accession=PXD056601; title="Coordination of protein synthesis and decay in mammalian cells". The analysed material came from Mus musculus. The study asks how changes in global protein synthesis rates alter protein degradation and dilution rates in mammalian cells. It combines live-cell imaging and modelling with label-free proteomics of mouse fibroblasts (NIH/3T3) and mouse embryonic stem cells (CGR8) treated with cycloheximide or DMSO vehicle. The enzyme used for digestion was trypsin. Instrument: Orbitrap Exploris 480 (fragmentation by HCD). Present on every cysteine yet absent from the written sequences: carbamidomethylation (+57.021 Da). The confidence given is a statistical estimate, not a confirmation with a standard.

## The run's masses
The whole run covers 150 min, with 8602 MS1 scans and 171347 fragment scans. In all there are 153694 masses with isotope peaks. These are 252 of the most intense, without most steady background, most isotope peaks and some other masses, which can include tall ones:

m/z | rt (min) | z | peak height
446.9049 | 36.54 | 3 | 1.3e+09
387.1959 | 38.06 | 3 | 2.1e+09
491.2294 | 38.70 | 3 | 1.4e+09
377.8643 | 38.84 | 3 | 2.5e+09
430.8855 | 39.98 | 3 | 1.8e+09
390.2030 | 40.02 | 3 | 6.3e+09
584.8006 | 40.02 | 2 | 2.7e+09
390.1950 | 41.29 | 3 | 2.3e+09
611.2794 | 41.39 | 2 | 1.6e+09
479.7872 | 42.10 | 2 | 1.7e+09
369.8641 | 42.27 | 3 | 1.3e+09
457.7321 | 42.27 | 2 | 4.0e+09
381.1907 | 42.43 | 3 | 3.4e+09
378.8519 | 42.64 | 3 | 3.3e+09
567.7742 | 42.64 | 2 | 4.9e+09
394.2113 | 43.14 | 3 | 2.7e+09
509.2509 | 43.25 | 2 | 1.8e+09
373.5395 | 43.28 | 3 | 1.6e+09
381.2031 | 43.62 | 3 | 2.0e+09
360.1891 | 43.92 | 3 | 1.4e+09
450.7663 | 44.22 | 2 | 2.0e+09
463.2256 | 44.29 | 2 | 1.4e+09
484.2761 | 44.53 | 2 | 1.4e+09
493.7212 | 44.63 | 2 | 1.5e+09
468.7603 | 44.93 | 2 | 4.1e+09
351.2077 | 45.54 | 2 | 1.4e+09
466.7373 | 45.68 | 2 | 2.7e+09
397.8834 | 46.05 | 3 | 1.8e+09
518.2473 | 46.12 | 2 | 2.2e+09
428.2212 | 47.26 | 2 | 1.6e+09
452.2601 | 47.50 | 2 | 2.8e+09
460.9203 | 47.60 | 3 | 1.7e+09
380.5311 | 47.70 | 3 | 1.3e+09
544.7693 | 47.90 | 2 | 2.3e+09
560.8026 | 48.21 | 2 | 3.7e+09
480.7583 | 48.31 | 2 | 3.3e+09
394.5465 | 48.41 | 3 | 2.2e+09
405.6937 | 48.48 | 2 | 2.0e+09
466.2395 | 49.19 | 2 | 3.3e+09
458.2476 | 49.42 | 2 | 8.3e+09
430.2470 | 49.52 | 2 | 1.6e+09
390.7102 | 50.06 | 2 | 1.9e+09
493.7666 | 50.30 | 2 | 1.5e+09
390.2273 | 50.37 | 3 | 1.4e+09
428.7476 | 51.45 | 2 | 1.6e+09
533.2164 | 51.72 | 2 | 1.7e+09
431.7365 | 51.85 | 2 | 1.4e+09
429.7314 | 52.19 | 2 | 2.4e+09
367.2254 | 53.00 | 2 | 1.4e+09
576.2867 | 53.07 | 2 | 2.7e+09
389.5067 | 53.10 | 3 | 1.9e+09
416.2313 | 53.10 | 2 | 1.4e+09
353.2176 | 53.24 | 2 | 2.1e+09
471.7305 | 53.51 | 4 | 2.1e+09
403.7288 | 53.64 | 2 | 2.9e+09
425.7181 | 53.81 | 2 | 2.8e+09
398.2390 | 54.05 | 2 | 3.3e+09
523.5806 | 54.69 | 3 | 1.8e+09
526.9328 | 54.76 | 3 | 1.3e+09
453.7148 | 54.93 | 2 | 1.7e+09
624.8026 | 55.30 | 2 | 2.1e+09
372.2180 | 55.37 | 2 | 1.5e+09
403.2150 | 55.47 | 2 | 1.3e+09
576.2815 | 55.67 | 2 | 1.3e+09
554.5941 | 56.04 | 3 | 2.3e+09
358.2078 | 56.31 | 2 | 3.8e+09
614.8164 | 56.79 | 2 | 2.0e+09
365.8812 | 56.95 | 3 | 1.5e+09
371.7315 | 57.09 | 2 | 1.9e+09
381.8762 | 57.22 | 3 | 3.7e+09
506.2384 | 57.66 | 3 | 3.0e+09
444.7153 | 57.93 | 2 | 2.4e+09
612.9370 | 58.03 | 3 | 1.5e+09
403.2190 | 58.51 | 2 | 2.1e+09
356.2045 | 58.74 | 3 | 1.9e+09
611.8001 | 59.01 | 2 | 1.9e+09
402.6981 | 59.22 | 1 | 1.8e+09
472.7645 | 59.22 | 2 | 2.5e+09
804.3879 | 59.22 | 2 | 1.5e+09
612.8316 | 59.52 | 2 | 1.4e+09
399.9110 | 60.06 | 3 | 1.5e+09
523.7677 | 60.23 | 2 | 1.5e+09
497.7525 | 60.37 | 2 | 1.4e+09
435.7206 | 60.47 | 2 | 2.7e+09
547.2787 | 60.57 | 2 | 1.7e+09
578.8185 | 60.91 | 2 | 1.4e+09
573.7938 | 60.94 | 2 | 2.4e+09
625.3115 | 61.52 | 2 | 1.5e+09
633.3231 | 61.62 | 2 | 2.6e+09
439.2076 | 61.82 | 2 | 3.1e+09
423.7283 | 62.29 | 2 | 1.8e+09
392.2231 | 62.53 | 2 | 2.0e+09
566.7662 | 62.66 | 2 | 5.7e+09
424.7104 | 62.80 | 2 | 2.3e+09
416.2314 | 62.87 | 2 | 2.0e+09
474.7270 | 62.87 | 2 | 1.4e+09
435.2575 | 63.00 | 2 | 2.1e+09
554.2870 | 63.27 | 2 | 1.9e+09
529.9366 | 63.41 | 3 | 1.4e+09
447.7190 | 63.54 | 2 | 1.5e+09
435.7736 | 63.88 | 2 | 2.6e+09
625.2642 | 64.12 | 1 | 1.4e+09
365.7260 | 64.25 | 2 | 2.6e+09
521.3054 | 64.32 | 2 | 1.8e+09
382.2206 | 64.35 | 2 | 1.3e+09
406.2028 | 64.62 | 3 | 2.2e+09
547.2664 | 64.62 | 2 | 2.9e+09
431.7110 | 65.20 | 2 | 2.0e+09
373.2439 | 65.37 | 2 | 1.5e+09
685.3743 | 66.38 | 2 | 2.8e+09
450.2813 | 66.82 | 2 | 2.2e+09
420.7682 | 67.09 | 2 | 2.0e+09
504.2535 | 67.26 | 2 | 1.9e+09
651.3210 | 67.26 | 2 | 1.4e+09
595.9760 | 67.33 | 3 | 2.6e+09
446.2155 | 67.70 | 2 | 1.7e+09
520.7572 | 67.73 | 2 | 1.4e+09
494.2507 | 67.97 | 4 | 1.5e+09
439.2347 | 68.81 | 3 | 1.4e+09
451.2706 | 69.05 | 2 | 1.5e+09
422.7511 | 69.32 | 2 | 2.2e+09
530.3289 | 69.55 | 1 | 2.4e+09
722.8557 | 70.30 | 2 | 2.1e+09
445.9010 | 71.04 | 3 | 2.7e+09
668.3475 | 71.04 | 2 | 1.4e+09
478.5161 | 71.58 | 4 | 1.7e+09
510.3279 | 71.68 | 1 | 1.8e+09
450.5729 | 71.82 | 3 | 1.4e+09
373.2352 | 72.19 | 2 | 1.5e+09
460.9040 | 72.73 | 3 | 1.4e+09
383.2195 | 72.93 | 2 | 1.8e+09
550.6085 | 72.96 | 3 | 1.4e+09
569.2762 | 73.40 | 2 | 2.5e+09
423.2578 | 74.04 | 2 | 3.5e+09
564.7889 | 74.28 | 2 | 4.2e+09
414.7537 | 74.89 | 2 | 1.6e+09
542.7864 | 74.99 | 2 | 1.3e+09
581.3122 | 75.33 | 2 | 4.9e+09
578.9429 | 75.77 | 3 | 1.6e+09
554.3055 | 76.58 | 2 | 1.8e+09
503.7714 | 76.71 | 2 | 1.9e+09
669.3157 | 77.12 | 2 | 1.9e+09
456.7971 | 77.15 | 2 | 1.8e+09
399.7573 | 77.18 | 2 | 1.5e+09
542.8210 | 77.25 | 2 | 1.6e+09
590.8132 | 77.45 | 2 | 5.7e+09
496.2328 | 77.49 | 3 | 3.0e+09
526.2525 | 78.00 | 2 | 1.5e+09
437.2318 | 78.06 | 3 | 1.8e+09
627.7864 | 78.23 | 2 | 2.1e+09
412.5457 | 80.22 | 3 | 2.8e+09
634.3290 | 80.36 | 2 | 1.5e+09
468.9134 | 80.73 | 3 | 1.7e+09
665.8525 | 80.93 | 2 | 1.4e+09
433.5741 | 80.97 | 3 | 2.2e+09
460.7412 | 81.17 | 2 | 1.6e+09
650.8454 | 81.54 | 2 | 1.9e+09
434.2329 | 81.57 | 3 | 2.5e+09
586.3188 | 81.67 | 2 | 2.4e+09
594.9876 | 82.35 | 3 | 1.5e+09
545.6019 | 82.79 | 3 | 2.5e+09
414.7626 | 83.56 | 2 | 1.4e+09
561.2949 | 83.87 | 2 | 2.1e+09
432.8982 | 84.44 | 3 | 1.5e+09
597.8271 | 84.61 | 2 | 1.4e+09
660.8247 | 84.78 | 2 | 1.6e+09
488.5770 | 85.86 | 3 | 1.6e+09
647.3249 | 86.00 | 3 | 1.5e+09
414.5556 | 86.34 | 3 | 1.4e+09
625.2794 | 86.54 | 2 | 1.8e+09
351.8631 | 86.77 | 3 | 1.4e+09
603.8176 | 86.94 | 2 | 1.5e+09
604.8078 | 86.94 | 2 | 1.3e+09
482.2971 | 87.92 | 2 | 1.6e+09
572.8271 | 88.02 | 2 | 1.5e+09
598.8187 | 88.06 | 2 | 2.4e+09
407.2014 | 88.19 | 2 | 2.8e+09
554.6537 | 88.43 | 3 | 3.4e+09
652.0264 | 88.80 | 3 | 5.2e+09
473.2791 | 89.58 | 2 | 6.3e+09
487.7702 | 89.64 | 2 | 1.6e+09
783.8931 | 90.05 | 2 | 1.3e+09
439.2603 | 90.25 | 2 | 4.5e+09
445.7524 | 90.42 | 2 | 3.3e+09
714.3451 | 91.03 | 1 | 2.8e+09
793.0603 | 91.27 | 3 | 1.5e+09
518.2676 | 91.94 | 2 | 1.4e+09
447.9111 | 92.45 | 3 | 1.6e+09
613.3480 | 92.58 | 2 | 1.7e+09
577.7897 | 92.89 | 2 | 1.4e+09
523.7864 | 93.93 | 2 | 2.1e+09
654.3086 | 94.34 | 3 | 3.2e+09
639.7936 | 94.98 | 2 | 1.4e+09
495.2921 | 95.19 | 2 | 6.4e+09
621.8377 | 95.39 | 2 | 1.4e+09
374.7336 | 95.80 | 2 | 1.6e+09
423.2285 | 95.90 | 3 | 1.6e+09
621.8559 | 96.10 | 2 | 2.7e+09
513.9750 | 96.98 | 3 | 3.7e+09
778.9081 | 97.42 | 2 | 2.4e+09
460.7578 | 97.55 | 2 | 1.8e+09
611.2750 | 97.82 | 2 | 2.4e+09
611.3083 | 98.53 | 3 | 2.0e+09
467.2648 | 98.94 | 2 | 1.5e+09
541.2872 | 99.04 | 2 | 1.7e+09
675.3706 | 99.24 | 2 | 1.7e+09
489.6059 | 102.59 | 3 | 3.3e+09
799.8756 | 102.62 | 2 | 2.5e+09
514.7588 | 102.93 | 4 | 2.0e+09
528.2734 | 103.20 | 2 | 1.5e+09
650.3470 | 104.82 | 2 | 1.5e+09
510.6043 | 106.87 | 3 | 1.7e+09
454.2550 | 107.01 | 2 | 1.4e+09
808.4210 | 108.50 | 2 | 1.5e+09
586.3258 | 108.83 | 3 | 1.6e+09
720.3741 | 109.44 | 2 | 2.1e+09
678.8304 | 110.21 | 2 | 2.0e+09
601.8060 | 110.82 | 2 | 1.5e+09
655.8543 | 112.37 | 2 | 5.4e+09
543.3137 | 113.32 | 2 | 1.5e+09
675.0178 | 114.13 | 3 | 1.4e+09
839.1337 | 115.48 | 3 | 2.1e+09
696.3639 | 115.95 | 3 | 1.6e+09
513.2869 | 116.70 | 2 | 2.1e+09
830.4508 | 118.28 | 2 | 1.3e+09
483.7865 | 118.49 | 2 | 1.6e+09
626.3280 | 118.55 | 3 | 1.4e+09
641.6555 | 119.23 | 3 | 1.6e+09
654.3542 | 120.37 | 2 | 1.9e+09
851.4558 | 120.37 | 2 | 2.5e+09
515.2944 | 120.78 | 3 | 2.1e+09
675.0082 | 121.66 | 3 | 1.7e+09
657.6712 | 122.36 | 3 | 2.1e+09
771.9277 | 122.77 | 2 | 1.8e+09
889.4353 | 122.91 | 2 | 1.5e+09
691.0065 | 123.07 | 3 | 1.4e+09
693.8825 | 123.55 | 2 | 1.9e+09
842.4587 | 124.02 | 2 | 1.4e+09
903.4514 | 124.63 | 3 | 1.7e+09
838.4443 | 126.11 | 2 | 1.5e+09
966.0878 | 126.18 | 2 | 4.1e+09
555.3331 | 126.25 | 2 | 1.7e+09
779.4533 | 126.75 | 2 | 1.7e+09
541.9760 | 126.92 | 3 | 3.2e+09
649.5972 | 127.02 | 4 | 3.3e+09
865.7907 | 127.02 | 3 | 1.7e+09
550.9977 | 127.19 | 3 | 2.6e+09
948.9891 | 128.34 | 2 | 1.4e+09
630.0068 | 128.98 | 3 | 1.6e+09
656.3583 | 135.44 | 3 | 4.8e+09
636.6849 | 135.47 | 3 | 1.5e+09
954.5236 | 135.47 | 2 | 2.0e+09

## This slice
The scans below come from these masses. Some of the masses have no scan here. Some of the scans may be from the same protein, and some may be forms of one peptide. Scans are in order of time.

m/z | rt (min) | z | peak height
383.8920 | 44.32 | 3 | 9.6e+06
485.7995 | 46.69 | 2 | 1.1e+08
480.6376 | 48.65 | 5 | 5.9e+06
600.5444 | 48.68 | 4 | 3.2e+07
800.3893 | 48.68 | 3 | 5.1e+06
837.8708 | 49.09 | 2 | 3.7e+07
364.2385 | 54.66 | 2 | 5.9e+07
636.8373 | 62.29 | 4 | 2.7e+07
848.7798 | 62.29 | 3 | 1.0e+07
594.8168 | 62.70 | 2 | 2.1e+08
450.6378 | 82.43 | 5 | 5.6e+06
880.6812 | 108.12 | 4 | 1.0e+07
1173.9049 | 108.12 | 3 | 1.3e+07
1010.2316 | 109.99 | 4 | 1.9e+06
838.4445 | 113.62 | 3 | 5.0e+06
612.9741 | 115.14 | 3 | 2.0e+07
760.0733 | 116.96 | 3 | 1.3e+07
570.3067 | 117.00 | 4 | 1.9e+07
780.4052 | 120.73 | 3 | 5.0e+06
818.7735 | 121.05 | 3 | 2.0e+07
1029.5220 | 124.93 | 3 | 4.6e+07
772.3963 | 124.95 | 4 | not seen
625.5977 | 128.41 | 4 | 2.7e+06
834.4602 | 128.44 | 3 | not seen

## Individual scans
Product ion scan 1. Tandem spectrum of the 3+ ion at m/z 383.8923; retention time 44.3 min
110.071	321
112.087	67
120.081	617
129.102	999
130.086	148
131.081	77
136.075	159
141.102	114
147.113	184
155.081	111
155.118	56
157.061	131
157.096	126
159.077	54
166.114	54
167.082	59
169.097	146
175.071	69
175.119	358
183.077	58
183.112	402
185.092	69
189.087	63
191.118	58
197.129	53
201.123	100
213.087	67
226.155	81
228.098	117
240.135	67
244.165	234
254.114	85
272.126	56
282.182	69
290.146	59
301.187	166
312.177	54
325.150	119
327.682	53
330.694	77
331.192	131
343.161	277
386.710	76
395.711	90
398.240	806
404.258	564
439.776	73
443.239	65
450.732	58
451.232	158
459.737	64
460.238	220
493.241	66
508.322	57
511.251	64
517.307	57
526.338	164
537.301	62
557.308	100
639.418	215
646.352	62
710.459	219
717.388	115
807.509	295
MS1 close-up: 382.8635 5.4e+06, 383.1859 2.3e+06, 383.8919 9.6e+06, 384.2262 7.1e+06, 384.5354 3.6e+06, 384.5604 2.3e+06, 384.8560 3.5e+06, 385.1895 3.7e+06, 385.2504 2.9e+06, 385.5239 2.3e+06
Putative IDs:
1) PSSAPALKPGPK, 0.99
Source protein: Microtubule-associated protein 4 (Map4, P27546)
Assignments:
- 129.102: y(1)-H2O
- 130.086: y(1)-NH3
- 147.113: y(1)
- 157.096: a(2)
- 167.082: b(2)-H2O
- 185.092: b(2)
- 226.155: y(2)-H2O
- 240.135: internal APA
- 244.165: y(2)
- 254.114: b(3)-H2O
- 272.126: b(3)
- 282.182: internal PAL
- 301.187: y(3)
- 325.150: b(4)-H2O
- 343.161: b(4)
- 398.240: y(4)
- 404.258: y(8)++
- 439.776: y(9)++
- 493.241: b(6)-H2O
- 511.251: b(6)
- 526.338: y(5)
- 639.418: y(6)
- 710.459: y(7)
- 807.509: y(8)

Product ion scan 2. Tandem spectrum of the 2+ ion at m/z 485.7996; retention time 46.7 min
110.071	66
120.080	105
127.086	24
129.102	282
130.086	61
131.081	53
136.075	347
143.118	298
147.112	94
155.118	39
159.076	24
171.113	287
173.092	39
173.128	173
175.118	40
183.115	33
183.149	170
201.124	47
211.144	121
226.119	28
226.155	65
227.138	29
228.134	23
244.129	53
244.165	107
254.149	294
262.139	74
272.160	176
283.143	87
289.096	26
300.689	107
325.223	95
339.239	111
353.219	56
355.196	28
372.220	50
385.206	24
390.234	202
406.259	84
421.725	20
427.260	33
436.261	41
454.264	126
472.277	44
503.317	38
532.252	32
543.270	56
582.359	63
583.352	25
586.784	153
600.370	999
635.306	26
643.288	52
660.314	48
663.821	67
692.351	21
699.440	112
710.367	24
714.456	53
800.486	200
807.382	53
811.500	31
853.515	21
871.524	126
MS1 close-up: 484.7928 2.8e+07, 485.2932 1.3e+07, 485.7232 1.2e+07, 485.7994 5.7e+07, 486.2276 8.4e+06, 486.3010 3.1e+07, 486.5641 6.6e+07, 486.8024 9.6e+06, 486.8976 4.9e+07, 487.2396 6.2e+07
Putative IDs:
1) VATVPIKDK, 0.99
Source protein: Microtubule-associated protein 4 (Map4, P27546)
Assignments:
- 129.102: y(1)-H2O
- 130.086: y(1)-NH3
- 143.118: a(2)
- 147.112: y(1)
- 171.113: b(2)
- 173.092: internal AT
- 173.128: internal TV-CO
- 183.149: internal PI-CO
- 201.124: internal TV
- 211.144: internal PI
- 244.129: y(2)-H2O
- 244.165: a(3)
- 254.149: b(3)-H2O
- 262.139: y(2)
- 272.160: b(3)
- 300.689: y(5)++
- 339.239: internal PIK
- 353.219: b(4)-H2O
- 372.220: y(3)-H2O
- 390.234: y(3)
- 427.260: y(8)-H2O++
- 436.261: y(8)++
- 454.264: internal PIKD
- 503.317: y(4)
- 582.359: y(5)-H2O
- 600.370: y(5)
- 699.440: y(6)
- 800.486: y(7)
- 853.515: y(8)-H2O
- 871.524: y(8)

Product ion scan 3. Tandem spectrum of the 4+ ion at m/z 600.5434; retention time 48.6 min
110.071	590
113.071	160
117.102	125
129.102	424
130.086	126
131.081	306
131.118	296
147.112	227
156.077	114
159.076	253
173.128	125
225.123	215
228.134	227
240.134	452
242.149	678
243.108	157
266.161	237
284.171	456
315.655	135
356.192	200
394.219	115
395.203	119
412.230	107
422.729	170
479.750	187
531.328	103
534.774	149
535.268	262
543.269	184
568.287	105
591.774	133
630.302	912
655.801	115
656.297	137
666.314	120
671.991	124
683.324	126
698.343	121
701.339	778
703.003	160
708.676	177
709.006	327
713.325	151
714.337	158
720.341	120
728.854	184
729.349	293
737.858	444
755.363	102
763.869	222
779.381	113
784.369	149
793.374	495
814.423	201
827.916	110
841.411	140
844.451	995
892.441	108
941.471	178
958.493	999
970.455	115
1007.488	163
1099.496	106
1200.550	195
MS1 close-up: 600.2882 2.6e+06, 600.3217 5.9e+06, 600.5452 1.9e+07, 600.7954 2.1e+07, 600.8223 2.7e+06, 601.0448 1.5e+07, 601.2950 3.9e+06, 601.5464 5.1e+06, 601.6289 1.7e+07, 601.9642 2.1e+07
Putative IDs:
1) GTVQTEEKPREDSQLASMQHK, 0.99
Source protein: Microtubule-associated protein 4 (Map4, P27546)
Assignments:
- 110.071: immonium H
- 129.102: y(1)-H2O
- 130.086: y(1)-NH3
- 131.081: a(2)
- 147.112: y(1)
- 159.076: b(2)
- 228.134: internal VQ
- 240.134: b(3)-H2O
- 242.149: internal QL
- 266.161: y(2)-H2O
- 284.171: y(2)
- 315.655: y(5)++
- 394.219: y(3)-H2O
- 395.203: y(3)-NH3
- 412.230: y(3)
- 543.269: y(4)
- 630.302: y(5)
- 671.991: y(17)+++
- 683.324: y(6)-H2O
- 701.339: y(6)
- 713.325: internal PREDSQ
- 720.341: b(13)-H2O++
- 729.349: b(13)++
- 755.363: y(13)-NH3++
- 763.869: y(13)++
- 784.369: b(14)-H2O++
- 793.374: b(14)++
- 814.423: y(7)
- 827.916: y(14)++
- 841.411: b(15)-NH3++
- 892.441: y(15)++
- 1007.488: y(17)++

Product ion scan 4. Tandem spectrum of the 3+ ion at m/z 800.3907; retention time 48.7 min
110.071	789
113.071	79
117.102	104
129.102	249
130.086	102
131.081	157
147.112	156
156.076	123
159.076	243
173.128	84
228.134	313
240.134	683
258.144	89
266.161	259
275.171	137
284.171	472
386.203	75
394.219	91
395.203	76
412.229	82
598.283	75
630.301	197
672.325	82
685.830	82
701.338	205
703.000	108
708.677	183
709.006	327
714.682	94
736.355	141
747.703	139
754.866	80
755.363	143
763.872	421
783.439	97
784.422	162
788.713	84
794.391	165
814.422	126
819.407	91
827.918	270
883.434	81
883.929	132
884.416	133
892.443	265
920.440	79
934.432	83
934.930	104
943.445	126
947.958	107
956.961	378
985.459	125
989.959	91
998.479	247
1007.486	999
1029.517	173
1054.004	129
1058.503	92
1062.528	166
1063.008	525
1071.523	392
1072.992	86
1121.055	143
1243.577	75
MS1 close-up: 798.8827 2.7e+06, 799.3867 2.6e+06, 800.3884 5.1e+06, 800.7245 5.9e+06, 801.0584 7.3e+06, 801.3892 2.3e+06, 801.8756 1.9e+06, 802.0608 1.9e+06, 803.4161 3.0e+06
Same neutral mass as scan 3, in a different charge state and at about the same time. Recurring here: scan 3's y(3), y(5), y(6), y(7), y(13)++, y(14)++, y(15)++ and y(17)++.
Putative IDs:
1) GTVQTEEKPREDSQLASMQHK, 0.99
Source protein: Microtubule-associated protein 4 (Map4, P27546)
Assignments:
- 110.071: immonium H
- 129.102: y(1)-H2O
- 130.086: y(1)-NH3
- 131.081: a(2)
- 147.112: y(1)
- 159.076: b(2)
- 228.134: internal VQ
- 240.134: b(3)-H2O
- 258.144: b(3)
- 266.161: y(2)-H2O
- 284.171: y(2)
- 386.203: b(4)
- 394.219: y(3)-H2O
- 395.203: y(3)-NH3
- 412.229: y(3)
- 598.283: b(6)-H2O
- 630.301: y(5)
- 685.830: b(12)++
- 701.338: y(6)
- 714.682: y(18)+++
- 747.703: y(19)+++
- 754.866: y(13)-H2O++
- 755.363: y(13)-NH3++
- 763.872: y(13)++
- 794.391: parent-H2O+++
- 814.422: y(7)
- 819.407: y(14)-NH3++
- 827.918: y(14)++
- 883.434: y(15)-H2O++
- 883.929: y(15)-NH3++
- 892.443: y(15)++
- 920.440: b(17)-NH3++
- 947.958: y(16)-H2O++
- 956.961: y(16)++
- 985.459: b(18)-H2O++
- 998.479: y(17)-H2O++
- 1007.486: y(17)++
- 1029.517: y(9)
- 1058.503: b(19)++
- 1063.008: y(18)-NH3++
- 1071.523: y(18)++
- 1121.055: y(19)++

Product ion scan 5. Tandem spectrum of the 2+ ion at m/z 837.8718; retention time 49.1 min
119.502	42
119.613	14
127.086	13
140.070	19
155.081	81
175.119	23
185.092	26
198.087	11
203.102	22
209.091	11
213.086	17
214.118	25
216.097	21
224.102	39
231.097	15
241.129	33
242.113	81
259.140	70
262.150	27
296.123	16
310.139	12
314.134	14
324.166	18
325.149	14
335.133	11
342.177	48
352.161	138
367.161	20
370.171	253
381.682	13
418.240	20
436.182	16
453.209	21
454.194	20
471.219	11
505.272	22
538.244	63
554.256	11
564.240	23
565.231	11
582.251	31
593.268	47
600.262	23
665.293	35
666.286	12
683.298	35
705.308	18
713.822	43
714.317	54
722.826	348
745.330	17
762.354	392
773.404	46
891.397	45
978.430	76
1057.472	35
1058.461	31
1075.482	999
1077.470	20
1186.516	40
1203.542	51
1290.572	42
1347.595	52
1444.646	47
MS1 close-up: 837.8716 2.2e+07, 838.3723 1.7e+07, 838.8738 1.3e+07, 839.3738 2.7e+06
Putative IDs:
1) ETPGSQPSEPCSGVSR, 0.99
Source protein: Microtubule-associated protein 4 (Map4, P27546)
Assignments:
- 127.086: internal PG-CO
- 155.081: internal PG
- 175.119: y(1)
- 185.092: internal PS
- 198.087: internal SQ-H2O
- 203.102: a(2)
- 213.086: b(2)-H2O
- 216.097: internal SQ
- 224.102: internal PGS-H2O
- 231.097: b(2)
- 242.113: internal PGS
- 262.150: y(2)
- 296.123: internal PSE-H2O
- 310.139: b(3)-H2O
- 314.134: internal PSE
- 367.161: b(4)-H2O
- 370.171: internal PGSQ
- 418.240: y(4)
- 454.194: b(5)-H2O
- 505.272: y(5)
- 538.244: y(10)++
- 554.256: internal PGSQPS
- 582.251: b(6)-H2O
- 593.268: y(11)-H2O++
- 600.262: b(6)
- 713.822: y(14)-H2O++
- 714.317: y(14)-NH3++
- 722.826: y(14)++
- 745.330: y(7)-NH3
- 762.354: y(7)
- 891.397: y(8)
- 978.430: y(9)
- 1057.472: y(10)-H2O
- 1058.461: y(10)-NH3
- 1075.482: y(10)
- 1186.516: y(11)-NH3
- 1203.542: y(11)
- 1290.572: y(12)
- 1347.595: y(13)
- 1444.646: y(14)

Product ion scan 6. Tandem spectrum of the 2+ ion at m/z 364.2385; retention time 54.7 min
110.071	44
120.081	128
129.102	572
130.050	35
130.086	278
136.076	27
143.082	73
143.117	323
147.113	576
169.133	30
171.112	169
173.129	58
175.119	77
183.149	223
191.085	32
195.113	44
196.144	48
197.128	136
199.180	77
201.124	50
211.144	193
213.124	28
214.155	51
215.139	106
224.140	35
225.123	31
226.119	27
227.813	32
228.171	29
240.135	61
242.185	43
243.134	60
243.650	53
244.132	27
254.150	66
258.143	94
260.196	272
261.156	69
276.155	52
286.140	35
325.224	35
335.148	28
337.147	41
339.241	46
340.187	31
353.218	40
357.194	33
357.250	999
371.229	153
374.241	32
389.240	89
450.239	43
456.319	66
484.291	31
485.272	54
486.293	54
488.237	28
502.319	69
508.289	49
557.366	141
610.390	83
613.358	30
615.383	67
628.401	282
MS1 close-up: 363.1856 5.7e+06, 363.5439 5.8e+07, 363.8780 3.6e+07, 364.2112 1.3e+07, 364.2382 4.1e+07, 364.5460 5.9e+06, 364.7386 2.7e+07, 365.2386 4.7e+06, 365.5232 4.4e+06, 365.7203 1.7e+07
Compared with scan 2, the neutral mass is about 243.12 Da lighter. The peaks in common include that scan's b(2) and y(1). Moved by the same mass: scan 2's y(4) to 260.196 (y(2) here), y(5) to 357.250 (y(3) here), y(6) to 456.319 (y(4) here), y(7) to 557.366 (y(5) here), y(8) to 628.401 (y(6) here).
Putative IDs:
1) VATVPIK, 0.99
Source protein: Microtubule-associated protein 4 (Map4, P27546)
Assignments:
- 129.102: y(1)-H2O
- 130.086: y(1)-NH3
- 143.117: a(2)
- 147.113: y(1)
- 169.133: internal VP-CO
- 171.112: b(2)
- 173.129: internal TV-CO
- 183.149: internal PI-CO
- 197.128: internal VP
- 201.124: internal TV
- 211.144: internal PI
- 242.185: y(2)-H2O
- 254.150: b(3)-H2O
- 260.196: y(2)
- 339.241: y(3)-H2O
- 353.218: b(4)-H2O
- 357.250: y(3)
- 371.229: b(4)
- 456.319: y(4)
- 557.366: y(5)
- 610.390: y(6)-H2O
- 628.401: y(6)

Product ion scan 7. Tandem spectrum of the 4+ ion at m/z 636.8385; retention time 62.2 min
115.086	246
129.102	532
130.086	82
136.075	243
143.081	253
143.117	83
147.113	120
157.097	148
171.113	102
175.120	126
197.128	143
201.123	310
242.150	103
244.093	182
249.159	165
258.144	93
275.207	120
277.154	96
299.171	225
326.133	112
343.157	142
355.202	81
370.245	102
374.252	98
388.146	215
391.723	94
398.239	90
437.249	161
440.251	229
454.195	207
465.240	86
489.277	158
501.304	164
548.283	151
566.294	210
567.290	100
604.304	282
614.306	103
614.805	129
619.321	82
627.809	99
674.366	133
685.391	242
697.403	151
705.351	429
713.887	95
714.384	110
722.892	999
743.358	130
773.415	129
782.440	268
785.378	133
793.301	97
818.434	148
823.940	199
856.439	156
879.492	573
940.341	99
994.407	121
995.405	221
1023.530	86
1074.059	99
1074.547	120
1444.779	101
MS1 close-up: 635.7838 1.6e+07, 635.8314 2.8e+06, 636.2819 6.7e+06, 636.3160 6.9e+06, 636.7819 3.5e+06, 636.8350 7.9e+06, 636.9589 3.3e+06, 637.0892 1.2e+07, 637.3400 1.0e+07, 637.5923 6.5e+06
Putative IDs:
1) AAVGVTGNDITTPPNKEPPPSPEKK, 0.99
Source protein: Microtubule-associated protein 4 (Map4, P27546)
Assignments:
- 115.086: a(2)
- 129.102: y(1)-H2O
- 130.086: y(1)-NH3
- 143.081: b(2)
- 143.117: internal AV-CO
- 147.113: y(1)
- 157.097: internal VG
- 171.113: internal AV
- 201.123: internal VT
- 242.150: b(3)
- 258.144: internal KE
- 275.207: y(2)
- 299.171: b(4)
- 370.245: a(5)
- 388.146: internal TGND
- 391.723: y(7)++
- 398.239: b(5)
- 437.249: internal PPNK
- 440.251: y(8)++
- 501.304: y(4)
- 566.294: internal PPNKE
- 674.366: y(12)++
- 685.391: y(6)
- 713.887: y(13)-H2O++
- 714.384: y(13)-NH3++
- 722.892: y(13)++
- 773.415: y(14)++
- 782.440: y(7)
- 785.378: b(9)
- 823.940: y(15)++
- 879.492: y(8)
- 1023.530: y(19)++
- 1074.059: y(20)++
- 1444.779: y(13)

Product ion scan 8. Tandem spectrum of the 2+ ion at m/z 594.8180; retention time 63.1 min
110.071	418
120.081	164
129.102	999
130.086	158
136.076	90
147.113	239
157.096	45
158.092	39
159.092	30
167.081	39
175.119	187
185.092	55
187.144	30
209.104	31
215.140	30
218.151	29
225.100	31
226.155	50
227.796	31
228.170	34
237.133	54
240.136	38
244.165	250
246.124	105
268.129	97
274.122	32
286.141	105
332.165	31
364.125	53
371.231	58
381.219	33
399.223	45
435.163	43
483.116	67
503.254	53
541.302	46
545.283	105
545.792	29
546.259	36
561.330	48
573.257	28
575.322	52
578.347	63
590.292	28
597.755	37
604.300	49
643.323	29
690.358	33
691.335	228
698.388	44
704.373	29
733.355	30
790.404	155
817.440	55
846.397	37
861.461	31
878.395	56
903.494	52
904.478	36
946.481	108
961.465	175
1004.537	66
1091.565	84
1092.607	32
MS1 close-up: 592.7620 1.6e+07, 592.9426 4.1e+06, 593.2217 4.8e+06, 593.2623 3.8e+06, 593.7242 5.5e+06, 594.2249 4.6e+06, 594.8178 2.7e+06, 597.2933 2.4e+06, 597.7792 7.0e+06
Putative IDs:
1) PSTLVSTGPSSR, 0.99
Source protein: Microtubule-associated protein 4 (Map4, P27546)
Assignments:
- 157.096: a(2)
- 158.092: y(1)-NH3
- 167.081: b(2)-H2O
- 175.119: y(1)
- 185.092: b(2)
- 268.129: b(3)-H2O
- 286.141: b(3)
- 371.231: a(4)
- 381.219: b(4)-H2O
- 399.223: b(4)
- 503.254: y(5)
- 604.300: y(6)
- 691.335: y(7)
- 790.404: y(8)
- 903.494: y(9)
- 1004.537: y(10)
- 1091.565: y(11)

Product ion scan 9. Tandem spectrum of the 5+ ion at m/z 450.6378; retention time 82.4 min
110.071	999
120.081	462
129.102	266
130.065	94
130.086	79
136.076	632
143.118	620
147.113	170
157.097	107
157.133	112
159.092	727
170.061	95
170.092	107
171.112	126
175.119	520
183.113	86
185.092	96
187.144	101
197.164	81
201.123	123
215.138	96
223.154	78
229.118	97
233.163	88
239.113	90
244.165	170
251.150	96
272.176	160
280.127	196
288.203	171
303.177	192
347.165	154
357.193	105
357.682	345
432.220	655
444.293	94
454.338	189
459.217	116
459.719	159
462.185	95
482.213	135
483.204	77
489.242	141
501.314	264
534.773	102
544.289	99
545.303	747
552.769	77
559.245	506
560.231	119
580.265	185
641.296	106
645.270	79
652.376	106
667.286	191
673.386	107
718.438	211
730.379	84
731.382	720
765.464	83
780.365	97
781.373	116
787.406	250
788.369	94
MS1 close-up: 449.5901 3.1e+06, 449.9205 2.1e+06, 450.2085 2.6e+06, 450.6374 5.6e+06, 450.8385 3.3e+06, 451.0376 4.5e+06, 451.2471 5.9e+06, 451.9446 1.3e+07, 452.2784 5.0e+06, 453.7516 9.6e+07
Putative IDs:
1) LPCHLAVRPLDPLAHPDGDR, 0.60
2) other, 0.40
Source protein: Protein FAM185A (Fam185a, Q7TPD2), if the peptide is right
Assignments:
- 110.071: immonium H
- 175.119: y(1)
- 280.127: y(5)++
- 347.165: y(3)
- 489.242: y(9)++
- 559.245: y(5)

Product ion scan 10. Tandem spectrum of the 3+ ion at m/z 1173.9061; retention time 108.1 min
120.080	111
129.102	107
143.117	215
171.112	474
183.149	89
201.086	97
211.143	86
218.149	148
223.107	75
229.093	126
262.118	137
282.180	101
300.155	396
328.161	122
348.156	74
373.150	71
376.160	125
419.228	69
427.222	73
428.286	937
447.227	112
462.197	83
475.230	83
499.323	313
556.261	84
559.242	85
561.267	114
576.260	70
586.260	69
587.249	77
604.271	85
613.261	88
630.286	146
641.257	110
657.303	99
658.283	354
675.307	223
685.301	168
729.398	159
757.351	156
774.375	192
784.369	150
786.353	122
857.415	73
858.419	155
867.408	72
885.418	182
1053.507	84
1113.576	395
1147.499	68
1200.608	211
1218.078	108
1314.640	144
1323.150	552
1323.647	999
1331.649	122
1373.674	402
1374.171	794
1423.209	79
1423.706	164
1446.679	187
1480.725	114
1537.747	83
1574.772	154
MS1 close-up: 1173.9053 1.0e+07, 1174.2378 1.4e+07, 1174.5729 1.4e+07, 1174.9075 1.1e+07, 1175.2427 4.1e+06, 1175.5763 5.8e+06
Putative IDs:
1) VAEFNNVTPLSEEEVTSVKDMSPSAETEAPLAK, 0.99
Source protein: Microtubule-associated protein 4 (Map4, P27546)
Assignments:
- 120.080: immonium F
- 129.102: y(1)-H2O
- 143.117: a(2)
- 171.112: b(2)
- 183.149: internal PL-CO
- 201.086: internal AE
- 211.143: internal PL
- 218.149: y(2)
- 229.093: internal NN
- 262.118: internal FN
- 282.180: internal APL
- 300.155: b(3)
- 328.161: internal NNV
- 348.156: internal AEF
- 376.160: internal FNN
- 419.228: a(4)
- 428.286: y(4)
- 447.227: b(4)
- 462.197: internal AEFN
- 475.230: internal FNNV
- 499.323: y(5)
- 556.261: internal PLSEE
- 561.267: b(5)
- 657.303: b(6)-H2O
- 658.283: b(6)-NH3
- 675.307: b(6)
- 685.301: internal PLSEEE
- 757.351: b(7)-NH3
- 774.375: b(7)
- 857.415: b(8)-H2O
- 1113.576: y(11)
- 1200.608: y(12)
- 1218.078: y(23)++
- 1323.150: y(25)++
- 1323.647: y(25)++ 13C
- 1331.649: y(13)
- 1373.674: y(26)++
- 1374.171: y(26)++ 13C
- 1423.209: y(27)++
- 1423.706: y(27)++ 13C
- 1446.679: y(14)
- 1574.772: y(15)

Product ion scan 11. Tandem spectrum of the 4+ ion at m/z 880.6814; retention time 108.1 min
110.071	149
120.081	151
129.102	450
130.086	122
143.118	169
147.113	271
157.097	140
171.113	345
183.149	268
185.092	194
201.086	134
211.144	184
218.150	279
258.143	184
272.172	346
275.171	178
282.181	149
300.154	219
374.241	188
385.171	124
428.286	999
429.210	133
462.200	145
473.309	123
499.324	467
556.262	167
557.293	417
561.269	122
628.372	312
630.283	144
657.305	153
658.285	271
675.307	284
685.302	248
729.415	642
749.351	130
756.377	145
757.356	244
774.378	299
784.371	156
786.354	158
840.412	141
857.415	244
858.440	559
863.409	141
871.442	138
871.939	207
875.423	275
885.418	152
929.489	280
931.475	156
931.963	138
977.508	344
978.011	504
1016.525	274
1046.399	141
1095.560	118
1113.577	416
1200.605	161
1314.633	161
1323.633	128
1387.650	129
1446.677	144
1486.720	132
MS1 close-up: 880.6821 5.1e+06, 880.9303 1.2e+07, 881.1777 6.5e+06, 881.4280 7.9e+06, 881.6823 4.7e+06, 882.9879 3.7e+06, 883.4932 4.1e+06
The same neutral mass as scan 10, in a different charge state and at about the same time. Shared peaks include scan 10's b(6), b(7), y(2), y(4), y(5), y(11), y(12) and y(14).
Putative IDs:
1) VAEFNNVTPLSEEEVTSVKDMSPSAETEAPLAK, 0.99
Source protein: Microtubule-associated protein 4 (Map4, P27546)
Assignments:
- 120.081: immonium F
- 129.102: y(1)-H2O
- 130.086: y(1)-NH3
- 143.118: a(2)
- 147.113: y(1)
- 157.097: internal SP-CO
- 171.113: b(2)
- 183.149: internal PL-CO
- 185.092: internal SP
- 201.086: internal AE
- 211.144: internal PL
- 218.150: y(2)
- 282.181: internal APL
- 300.154: b(3)
- 385.171: internal PSAE
- 428.286: y(4)
- 429.210: b(4)-H2O
- 462.200: internal AEFN
- 499.324: y(5)
- 556.262: internal PLSEE
- 557.293: y(11)++
- 561.269: b(5)
- 628.372: y(6)
- 657.305: b(6)-H2O
- 658.285: b(6)-NH3
- 675.307: b(6)
- 685.302: internal PLSEEE
- 729.415: y(7)
- 757.356: b(7)-NH3
- 774.378: b(7)
- 857.415: b(8)-H2O
- 871.939: y(17)-H2O++
- 875.423: b(8)
- 929.489: y(9)
- 931.475: y(18)++
- 1016.525: y(10)
- 1095.560: y(11)-H2O
- 1113.577: y(11)
- 1200.605: y(12)
- 1314.633: y(13)-NH3
- 1387.650: b(26)-NH3++
- 1446.677: y(14)

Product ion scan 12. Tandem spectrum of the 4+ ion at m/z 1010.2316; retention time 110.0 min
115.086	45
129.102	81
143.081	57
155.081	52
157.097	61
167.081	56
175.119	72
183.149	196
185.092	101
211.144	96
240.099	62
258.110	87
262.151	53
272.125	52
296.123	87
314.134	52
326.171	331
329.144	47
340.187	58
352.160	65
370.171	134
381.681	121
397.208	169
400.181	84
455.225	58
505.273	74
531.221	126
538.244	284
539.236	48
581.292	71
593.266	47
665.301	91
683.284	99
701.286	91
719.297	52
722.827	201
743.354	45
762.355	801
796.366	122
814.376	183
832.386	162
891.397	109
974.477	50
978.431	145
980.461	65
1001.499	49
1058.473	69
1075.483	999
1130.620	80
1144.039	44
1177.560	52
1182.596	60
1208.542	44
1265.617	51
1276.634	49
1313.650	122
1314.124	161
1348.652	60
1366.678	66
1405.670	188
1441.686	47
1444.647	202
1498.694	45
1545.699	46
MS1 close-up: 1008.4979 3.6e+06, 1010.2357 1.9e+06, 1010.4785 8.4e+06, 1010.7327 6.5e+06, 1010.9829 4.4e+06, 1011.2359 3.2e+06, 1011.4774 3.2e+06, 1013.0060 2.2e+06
Against scan 5, this peptide measures about 2363.17 Da heavier. Recurring here: that scan's y(5), y(7), y(8), y(9), y(10), y(10)++, y(14) and y(14)++.
Putative IDs:
1) AAEQMSTLPIDAPSPLENLEQKETPGSQPSEPCSGVSR, 0.99
Source protein: Microtubule-associated protein 4 (Map4, P27546)
Assignments:
- 115.086: a(2)
- 129.102: internal GV-CO
- 143.081: b(2)
- 155.081: internal PG
- 157.097: internal GV
- 167.081: internal PS-H2O
- 175.119: y(1)
- 183.149: internal LP-CO
- 185.092: internal PS
- 211.144: internal LP
- 240.099: internal EQ-H2O
- 258.110: internal EQ
- 262.151: y(2)
- 272.125: b(3)
- 296.123: internal PSE-H2O
- 314.134: internal PSE
- 326.171: internal PID
- 329.144: internal AEQ
- 340.187: internal PLE
- 370.171: internal PGSQ
- 381.681: y(7)++
- 397.208: internal PIDA
- 400.181: b(4)
- 505.273: y(5)
- 531.221: b(5)
- 538.244: y(10)++
- 581.292: internal PIDAPS
- 593.266: y(11)-H2O++
- 665.301: y(6)
- 701.286: b(7)-H2O
- 719.297: b(7)
- 722.827: y(14)++
- 762.355: y(7)
- 814.376: b(8)-H2O
- 832.386: b(8)
- 891.397: y(8)
- 978.431: y(9)
- 1075.483: y(10)
- 1144.039: y(21)++
- 1182.596: b(22)++
- 1208.542: y(22)++
- 1405.670: y(26)++
- 1444.647: y(14)
- 1498.694: y(28)++
- 1545.699: y(15)

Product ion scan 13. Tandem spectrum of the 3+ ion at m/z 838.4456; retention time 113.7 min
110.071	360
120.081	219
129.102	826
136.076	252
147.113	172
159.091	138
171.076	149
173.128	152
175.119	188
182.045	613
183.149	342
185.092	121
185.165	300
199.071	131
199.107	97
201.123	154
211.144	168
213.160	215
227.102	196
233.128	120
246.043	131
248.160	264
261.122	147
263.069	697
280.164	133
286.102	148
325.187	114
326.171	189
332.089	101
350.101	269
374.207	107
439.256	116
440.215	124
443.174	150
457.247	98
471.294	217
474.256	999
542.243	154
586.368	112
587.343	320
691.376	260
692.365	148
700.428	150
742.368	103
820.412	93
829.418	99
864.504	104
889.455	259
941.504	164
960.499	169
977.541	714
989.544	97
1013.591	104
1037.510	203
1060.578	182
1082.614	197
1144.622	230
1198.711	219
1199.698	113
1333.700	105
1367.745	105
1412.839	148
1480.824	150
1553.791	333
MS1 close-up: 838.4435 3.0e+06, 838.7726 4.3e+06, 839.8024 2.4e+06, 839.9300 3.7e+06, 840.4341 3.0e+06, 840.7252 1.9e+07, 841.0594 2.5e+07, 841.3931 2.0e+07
Putative IDs:
1) DM[+15.9949]SPLPESEVTLGKDVVILPETK, 0.90
Source protein: Microtubule-associated protein 4 (Map4, P27546)
Assignments:
- 129.102: y(1)-H2O
- 147.113: y(1)
- 199.071: b(2)-CH4SO
- 248.160: y(2)
- 263.069: b(2)
- 286.102: b(3)-CH4SO
- 332.089: b(3)-H2O
- 350.101: b(3)
- 474.256: y(4)
- 542.243: internal PESEV
- 587.343: y(5)
- 700.428: y(6)
- 864.504: y(16)++
- 977.541: y(18)++
- 1013.591: y(9)
- 1082.614: y(20)++
- 1198.711: y(11)
- 1412.839: y(13)

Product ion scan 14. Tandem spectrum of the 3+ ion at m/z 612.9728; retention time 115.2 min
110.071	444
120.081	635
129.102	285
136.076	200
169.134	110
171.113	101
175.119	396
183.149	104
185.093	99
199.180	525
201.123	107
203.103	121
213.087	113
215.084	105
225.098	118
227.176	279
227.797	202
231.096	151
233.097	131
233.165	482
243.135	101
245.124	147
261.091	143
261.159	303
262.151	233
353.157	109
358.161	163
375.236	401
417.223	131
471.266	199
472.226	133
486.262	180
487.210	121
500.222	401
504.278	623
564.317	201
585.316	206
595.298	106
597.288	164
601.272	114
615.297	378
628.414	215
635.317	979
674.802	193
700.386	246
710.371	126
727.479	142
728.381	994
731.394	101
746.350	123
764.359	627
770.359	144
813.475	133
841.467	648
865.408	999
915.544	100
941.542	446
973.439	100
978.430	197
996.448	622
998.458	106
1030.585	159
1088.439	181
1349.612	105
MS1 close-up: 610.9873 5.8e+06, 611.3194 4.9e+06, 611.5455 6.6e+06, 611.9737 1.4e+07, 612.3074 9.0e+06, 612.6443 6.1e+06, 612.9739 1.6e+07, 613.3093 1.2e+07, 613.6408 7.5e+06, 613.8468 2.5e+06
Putative IDs:
1) KEDLELIMTEMEISR, 0.99
Source protein: Huntingtin-interacting protein K (Hypk, Q9CR41)
Assignments:
- 175.119: y(1)
- 199.180: internal LI-CO
- 201.123: internal IS
- 203.103: internal TE-CO
- 213.087: internal TE-H2O
- 215.084: internal MT-H2O
- 227.176: internal LI
- 231.096: internal TE
- 233.097: internal MT
- 243.135: internal LE
- 245.124: y(2)-NH3
- 261.091: internal EM
- 262.151: y(2)
- 358.161: internal EDL
- 375.236: y(3)
- 504.278: y(4)
- 597.288: b(5)-H2O
- 615.297: b(5)
- 635.317: y(5)
- 700.386: a(6)
- 710.371: b(6)-H2O
- 728.381: b(6)
- 746.350: y(6)-H2O
- 764.359: y(6)
- 813.475: a(7)
- 841.467: b(7)
- 865.408: y(7)
- 978.430: y(8)-H2O
- 996.448: y(8)

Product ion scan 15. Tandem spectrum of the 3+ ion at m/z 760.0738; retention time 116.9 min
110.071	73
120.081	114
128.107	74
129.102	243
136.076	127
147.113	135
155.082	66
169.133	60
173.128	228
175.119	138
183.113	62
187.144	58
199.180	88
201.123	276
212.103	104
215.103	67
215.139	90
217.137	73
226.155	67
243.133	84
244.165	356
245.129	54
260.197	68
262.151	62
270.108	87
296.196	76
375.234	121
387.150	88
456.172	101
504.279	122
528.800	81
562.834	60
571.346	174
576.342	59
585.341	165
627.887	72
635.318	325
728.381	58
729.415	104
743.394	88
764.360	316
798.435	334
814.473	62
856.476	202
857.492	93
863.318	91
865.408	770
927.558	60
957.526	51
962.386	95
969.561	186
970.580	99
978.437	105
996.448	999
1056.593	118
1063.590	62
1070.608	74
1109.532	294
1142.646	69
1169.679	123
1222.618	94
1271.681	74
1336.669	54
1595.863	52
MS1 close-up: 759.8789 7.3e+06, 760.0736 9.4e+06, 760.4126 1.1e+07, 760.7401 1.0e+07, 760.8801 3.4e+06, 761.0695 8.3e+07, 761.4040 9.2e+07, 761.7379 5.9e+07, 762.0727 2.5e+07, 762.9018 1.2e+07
Relative to scan 14, this peptide measures about 441.30 Da heavier. The peaks in common include scan 14's y(1), y(2), y(3), y(4), y(5), y(6), y(7) and y(8). Moved by the same mass: scan 14's b(5) to 1056.593 (b(9) here), b(6) to 1169.679 (b(10) here).
Putative IDs:
1) VTIKKEDLELIMTEMEISR, 0.99
Source protein: Huntingtin-interacting protein K (Hypk, Q9CR41)
Assignments:
- 173.128: a(2)
- 175.119: y(1)
- 183.113: b(2)-H2O
- 187.144: internal TI-CO
- 201.123: b(2)
- 215.139: internal TI
- 243.133: internal LE
- 262.151: y(2)
- 296.196: b(3)-H2O
- 375.234: y(3)
- 504.279: y(4)
- 528.800: b(9)++
- 576.342: b(10)-H2O++
- 585.341: b(10)++
- 635.318: y(5)
- 764.360: y(6)
- 814.473: b(7)
- 865.408: y(7)
- 927.558: b(8)
- 978.437: y(8)-H2O
- 996.448: y(8)
- 1056.593: b(9)
- 1109.532: y(9)
- 1169.679: b(10)
- 1222.618: y(10)
Probable second peptide in the scan: GDVDVSIPNIEGDLKGPSLDIK, 3+, precursor 761.06. Ions: y(1) 147.113, y(2) 260.197, b(4) 387.150, y(7) 729.415, y(11) 1142.646, y(12) 1271.681, y(15) 1595.863

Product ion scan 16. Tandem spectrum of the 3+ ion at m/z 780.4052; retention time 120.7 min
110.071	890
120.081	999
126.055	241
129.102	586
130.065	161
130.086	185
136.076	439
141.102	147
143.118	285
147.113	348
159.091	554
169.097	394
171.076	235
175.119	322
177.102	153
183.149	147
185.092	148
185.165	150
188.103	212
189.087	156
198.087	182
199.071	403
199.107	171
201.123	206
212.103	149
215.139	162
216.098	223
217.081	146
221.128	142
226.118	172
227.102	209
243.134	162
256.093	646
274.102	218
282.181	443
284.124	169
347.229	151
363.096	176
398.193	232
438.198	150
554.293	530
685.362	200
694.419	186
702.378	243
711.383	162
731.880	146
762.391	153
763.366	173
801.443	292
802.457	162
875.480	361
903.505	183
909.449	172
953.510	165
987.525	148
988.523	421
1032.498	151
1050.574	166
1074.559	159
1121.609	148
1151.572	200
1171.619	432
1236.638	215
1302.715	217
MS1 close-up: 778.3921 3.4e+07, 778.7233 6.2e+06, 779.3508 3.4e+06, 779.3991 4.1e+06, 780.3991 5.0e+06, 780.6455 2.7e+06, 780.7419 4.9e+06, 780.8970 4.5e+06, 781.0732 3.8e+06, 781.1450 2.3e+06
Putative IDs:
1) QSPLYSHLLEPSWVQQLADK, 0.90
Source protein: Xyloside xylosyltransferase 1 (Xxylt1, Q3U4G3)
Assignments:
- 110.071: immonium H
- 129.102: y(1)-H2O
- 130.086: y(1)-NH3
- 136.076: immonium Y
- 147.113: y(1)
- 159.091: immonium W
- 188.103: a(2)
- 198.087: b(2)-H2O
- 199.071: b(2)-NH3
- 216.098: b(2)
- 398.193: b(7)-H2O++
- 702.378: y(6)
- 711.383: internal PLYSHL
- 801.443: y(7)
- 909.449: b(8)-NH3
- 987.525: y(8)
- 1074.559: y(9)
- 1151.572: b(10)-NH3
- 1171.619: y(10)

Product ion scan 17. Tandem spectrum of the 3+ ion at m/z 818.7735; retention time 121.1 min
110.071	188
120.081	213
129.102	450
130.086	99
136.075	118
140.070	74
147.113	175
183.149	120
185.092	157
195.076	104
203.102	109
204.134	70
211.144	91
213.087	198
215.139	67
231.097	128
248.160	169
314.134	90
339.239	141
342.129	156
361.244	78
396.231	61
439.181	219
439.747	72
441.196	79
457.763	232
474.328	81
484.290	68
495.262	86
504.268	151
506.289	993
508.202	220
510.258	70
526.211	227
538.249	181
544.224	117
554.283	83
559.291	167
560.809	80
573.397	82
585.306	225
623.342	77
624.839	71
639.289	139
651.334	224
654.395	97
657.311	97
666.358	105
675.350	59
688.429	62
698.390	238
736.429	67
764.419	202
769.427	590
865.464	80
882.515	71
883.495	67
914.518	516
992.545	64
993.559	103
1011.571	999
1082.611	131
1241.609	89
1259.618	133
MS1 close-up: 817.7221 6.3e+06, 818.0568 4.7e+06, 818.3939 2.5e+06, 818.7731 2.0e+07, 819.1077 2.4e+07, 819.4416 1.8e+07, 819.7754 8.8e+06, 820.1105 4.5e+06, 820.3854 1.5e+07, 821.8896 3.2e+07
Putative IDs:
1) ETETTLPIKMDLAPPEDVLLTK, 0.99
Source protein: Microtubule-associated protein 4 (Map4, P27546)
Assignments:
- 129.102: y(1)-H2O
- 130.086: y(1)-NH3
- 147.113: y(1)
- 183.149: internal LP-CO
- 203.102: a(2)
- 211.144: internal LP
- 213.087: b(2)-H2O
- 215.139: internal TL
- 231.097: b(2)
- 248.160: y(2)
- 339.239: internal PIK
- 342.129: b(3)-H2O
- 361.244: y(3)
- 439.181: internal PPED
- 441.196: internal PEDV
- 457.763: y(8)++
- 474.328: y(4)
- 506.289: y(9)++
- 538.249: internal PPEDV
- 544.224: b(5)-H2O
- 554.283: internal PEDVL
- 573.397: y(5)
- 585.306: internal PIKMD
- 651.334: internal PPEDVL
- 657.311: b(6)-H2O
- 688.429: y(6)
- 698.390: internal PIKMDL
- 914.518: y(8)
- 993.559: y(9)-H2O
- 1011.571: y(9)
- 1082.611: y(10)
- 1241.609: b(11)-H2O
- 1259.618: b(11)

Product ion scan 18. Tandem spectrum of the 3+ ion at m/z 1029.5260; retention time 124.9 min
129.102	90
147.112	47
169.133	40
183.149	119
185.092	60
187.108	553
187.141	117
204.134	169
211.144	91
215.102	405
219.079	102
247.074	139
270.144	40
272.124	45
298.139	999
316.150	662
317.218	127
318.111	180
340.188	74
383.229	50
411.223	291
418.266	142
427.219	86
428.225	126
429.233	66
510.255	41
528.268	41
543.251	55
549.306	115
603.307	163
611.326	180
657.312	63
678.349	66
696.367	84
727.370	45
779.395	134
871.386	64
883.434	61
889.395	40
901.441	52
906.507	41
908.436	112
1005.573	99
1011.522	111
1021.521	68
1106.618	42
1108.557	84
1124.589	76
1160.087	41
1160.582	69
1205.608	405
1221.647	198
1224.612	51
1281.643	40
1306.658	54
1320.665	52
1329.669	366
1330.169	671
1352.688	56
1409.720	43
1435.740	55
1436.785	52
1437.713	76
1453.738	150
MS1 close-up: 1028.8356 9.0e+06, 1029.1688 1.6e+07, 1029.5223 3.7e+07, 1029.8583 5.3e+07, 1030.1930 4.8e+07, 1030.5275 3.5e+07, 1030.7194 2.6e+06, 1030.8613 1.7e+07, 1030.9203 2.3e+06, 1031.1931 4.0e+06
Putative IDs:
1) DVTLPLEAERPLVTDMTPSLETEMTLGK, 0.99
Source protein: Microtubule-associated protein 4 (Map4, P27546)
Assignments:
- 129.102: y(1)-H2O
- 147.112: y(1)
- 183.149: internal LP-CO
- 185.092: internal PS
- 187.108: a(2)
- 204.134: y(2)
- 211.144: internal LP
- 215.102: b(2)
- 219.079: internal DM-CO
- 247.074: internal DM
- 298.139: b(3)-H2O
- 316.150: b(3)
- 317.218: y(3)
- 340.188: internal PLE
- 411.223: b(4)-H2O
- 418.266: y(4)
- 427.219: internal PSLE
- 429.233: b(4)
- 528.268: internal PSLET
- 549.306: y(5)
- 603.307: y(11)++
- 611.326: b(11)++
- 657.312: internal PSLETE
- 678.349: y(6)
- 696.367: internal PLEAER
- 779.395: y(7)
- 908.436: y(8)
- 1021.521: y(9)
- 1108.557: y(10)
- 1124.589: b(10)
- 1160.087: y(21)++
- 1160.582: y(21)++ 13C
- 1205.608: y(11)
- 1221.647: b(11)
- 1224.612: y(22)++
- 1306.658: y(12)
- 1320.665: y(24)-H2O++
- 1329.669: y(24)++
- 1330.169: y(24)++ 13C

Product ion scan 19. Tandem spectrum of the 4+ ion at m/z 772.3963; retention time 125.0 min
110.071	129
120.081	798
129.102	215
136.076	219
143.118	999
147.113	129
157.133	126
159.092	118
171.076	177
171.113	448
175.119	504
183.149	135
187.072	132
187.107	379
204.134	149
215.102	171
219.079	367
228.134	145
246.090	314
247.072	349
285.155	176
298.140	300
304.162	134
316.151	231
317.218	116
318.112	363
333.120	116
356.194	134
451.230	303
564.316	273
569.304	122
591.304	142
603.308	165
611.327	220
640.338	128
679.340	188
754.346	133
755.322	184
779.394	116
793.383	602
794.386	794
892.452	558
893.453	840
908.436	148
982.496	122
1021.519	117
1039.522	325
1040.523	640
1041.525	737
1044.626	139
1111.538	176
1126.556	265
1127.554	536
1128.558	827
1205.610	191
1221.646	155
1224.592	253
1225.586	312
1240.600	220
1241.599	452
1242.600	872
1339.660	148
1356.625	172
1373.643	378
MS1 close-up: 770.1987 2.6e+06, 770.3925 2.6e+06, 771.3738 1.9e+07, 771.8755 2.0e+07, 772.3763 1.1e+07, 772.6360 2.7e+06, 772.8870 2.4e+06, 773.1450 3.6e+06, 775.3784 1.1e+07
Same neutral mass as scan 18, in a different charge state and at about the same time. Shared peaks include scan 18's y(2), y(3), y(7), y(8), y(9), y(11), y(11)++ and y(22)++.
Putative IDs:
1) DVTLPLEAERPLVTDMTPSLETEMTLGK, 0.90
Source protein: Microtubule-associated protein 4 (Map4, P27546)
Assignments:
- 129.102: y(1)-H2O
- 147.113: y(1)
- 187.107: a(2)
- 204.134: y(2)
- 215.102: b(2)
- 298.140: b(3)-H2O
- 316.151: b(3)
- 317.218: y(3)
- 603.308: y(11)++
- 611.327: b(11)++
- 779.394: y(7)
- 908.436: y(8)
- 1021.519: y(9)
- 1205.610: y(11)
- 1221.646: b(11)
- 1224.592: y(22)++

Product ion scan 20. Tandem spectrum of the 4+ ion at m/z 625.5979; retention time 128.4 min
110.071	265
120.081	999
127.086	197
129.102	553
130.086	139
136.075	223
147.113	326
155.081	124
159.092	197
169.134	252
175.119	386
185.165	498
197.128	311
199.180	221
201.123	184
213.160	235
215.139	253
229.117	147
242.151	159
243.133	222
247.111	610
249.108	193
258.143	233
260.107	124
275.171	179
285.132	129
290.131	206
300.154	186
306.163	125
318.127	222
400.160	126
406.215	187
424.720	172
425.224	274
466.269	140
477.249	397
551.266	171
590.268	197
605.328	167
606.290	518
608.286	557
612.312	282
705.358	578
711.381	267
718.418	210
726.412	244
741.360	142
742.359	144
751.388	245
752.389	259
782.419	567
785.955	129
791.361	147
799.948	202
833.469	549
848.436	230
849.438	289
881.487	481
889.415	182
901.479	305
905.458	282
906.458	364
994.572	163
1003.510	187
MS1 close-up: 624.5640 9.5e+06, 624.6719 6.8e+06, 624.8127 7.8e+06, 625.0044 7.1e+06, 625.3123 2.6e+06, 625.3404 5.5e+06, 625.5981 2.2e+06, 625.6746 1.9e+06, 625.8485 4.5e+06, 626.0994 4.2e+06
Putative IDs:
1) VIFHDVAVLTDKLFPVVEAMQK, 0.99
Source protein: Xyloside xylosyltransferase 1 (Xxylt1, Q3U4G3)
Assignments:
- 110.071: immonium H
- 120.081: immonium F
- 129.102: y(1)-H2O
- 130.086: y(1)-NH3
- 147.113: y(1)
- 169.134: internal PV-CO
- 185.165: a(2)
- 197.128: internal PV
- 201.123: internal VE-CO
- 213.160: b(2)
- 215.139: internal LT
- 229.117: internal VE
- 258.143: y(2)-NH3
- 260.107: internal MQ
- 275.171: y(2)
- 285.132: internal FH
- 300.154: internal VEA
- 400.160: internal FHD
- 406.215: y(3)
- 477.249: y(4)
- 606.290: y(5)
- 612.312: b(5)
- 705.358: y(6)
- 711.381: b(6)
- 726.412: b(13)++
- 782.419: b(7)
- 799.948: b(14)++
- 881.487: b(8)
- 901.479: y(8)
- 994.572: b(9)
Probable second peptide in the scan: ELLQLADALGPSICMLK, 3+, precursor 624.67. Ions: b(2) 243.133, y(4) 551.266, y(6) 751.388, y(7) 848.436, y(8) 905.458

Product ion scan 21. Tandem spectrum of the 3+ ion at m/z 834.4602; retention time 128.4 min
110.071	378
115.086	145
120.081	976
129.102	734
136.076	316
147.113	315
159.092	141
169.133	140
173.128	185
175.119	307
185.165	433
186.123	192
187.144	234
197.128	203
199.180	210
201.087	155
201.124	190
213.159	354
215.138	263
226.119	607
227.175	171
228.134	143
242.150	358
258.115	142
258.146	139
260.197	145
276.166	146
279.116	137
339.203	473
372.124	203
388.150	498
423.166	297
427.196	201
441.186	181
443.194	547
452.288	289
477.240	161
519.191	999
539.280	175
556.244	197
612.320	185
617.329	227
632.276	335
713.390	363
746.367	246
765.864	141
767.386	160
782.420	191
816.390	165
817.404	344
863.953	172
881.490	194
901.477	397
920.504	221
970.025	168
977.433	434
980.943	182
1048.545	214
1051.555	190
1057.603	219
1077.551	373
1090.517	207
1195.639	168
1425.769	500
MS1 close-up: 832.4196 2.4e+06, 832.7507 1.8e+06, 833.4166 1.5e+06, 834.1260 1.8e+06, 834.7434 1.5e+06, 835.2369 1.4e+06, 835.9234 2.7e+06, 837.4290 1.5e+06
Putative IDs:
1) VIFHDVAVLTDKLFPVVEAMQK isolated at M+2, 0.90
Source protein: Xyloside xylosyltransferase 1 (Xxylt1, Q3U4G3)
Assignments:
- 110.071: immonium H
- 120.081: immonium F
- 129.102: y(1)-H2O
- 147.113: y(1)
- 185.165: a(2)
- 213.159: b(2)
- 258.146: y(2)-NH3
- 477.240: y(4)
- 612.320: b(5)
- 782.420: b(7)
- 881.490: b(8)
- 901.477: y(8)
- 1048.545: y(9)

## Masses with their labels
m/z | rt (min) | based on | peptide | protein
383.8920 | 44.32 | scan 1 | PSSAPALKPGPK | Map4
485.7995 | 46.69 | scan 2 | VATVPIKDK | Map4
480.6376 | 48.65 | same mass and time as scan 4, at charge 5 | GTVQTEEKPREDSQLASMQHK | Map4
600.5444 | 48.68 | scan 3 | GTVQTEEKPREDSQLASMQHK | Map4
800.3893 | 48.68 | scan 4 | GTVQTEEKPREDSQLASMQHK | Map4
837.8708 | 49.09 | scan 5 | ETPGSQPSEPCSGVSR | Map4
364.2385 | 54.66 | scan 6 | VATVPIK | Map4
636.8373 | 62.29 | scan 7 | AAVGVTGNDITTPPNKEPPPSPEKK | Map4
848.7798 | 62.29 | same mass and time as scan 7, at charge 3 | AAVGVTGNDITTPPNKEPPPSPEKK | Map4
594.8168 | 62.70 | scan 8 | PSTLVSTGPSSR | Map4
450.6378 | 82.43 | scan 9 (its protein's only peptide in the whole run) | LPCHLAVRPLDPLAHPDGDR (uncertain) | Fam185a, if the peptide is right (rests on one peptide)
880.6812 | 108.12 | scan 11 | VAEFNNVTPLSEEEVTSVKDMSPSAETEAPLAK | Map4
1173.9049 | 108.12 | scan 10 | VAEFNNVTPLSEEEVTSVKDMSPSAETEAPLAK | Map4
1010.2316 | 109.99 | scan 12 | AAEQMSTLPIDAPSPLENLEQKETPGSQPSEPCSGVSR | Map4
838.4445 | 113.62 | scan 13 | DM[+15.9949]SPLPESEVTLGKDVVILPETK | Map4
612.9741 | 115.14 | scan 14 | KEDLELIMTEMEISR | Hypk
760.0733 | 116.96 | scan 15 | VTIKKEDLELIMTEMEISR | Hypk
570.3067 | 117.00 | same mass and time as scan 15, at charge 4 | VTIKKEDLELIMTEMEISR | Hypk
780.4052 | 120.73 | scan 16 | QSPLYSHLLEPSWVQQLADK | Xxylt1
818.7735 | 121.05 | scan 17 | ETETTLPIKMDLAPPEDVLLTK | Map4
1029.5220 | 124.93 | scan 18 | DVTLPLEAERPLVTDMTPSLETEMTLGK | Map4
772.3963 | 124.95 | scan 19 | DVTLPLEAERPLVTDMTPSLETEMTLGK | Map4
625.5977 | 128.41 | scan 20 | VIFHDVAVLTDKLFPVVEAMQK | Xxylt1
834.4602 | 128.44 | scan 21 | VIFHDVAVLTDKLFPVVEAMQK isolated at M+2 | Xxylt1

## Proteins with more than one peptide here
- Scans 1, 2, 3, 4, 5, 6, 7, 8, 10, 11, 12, 13, 17, 18 and 19: 12 peptides of Microtubule-associated protein 4 (Map4, P27546). These scans cover residues 348-369, 431-458, 473-528, 558-587, 604-641, 647-671, 764-775 and 786-797 of its 1125 residues.
- Scans 14 and 15: 2 peptides of Huntingtin-interacting protein K (Hypk, Q9CR41). These scans cover residues 80-98 of its 121 residues.
- Scans 16, 20 and 21: 2 peptides of Xyloside xylosyltransferase 1 (Xxylt1, Q3U4G3). These scans cover residues 168-189 and 301-320 of its 392 residues.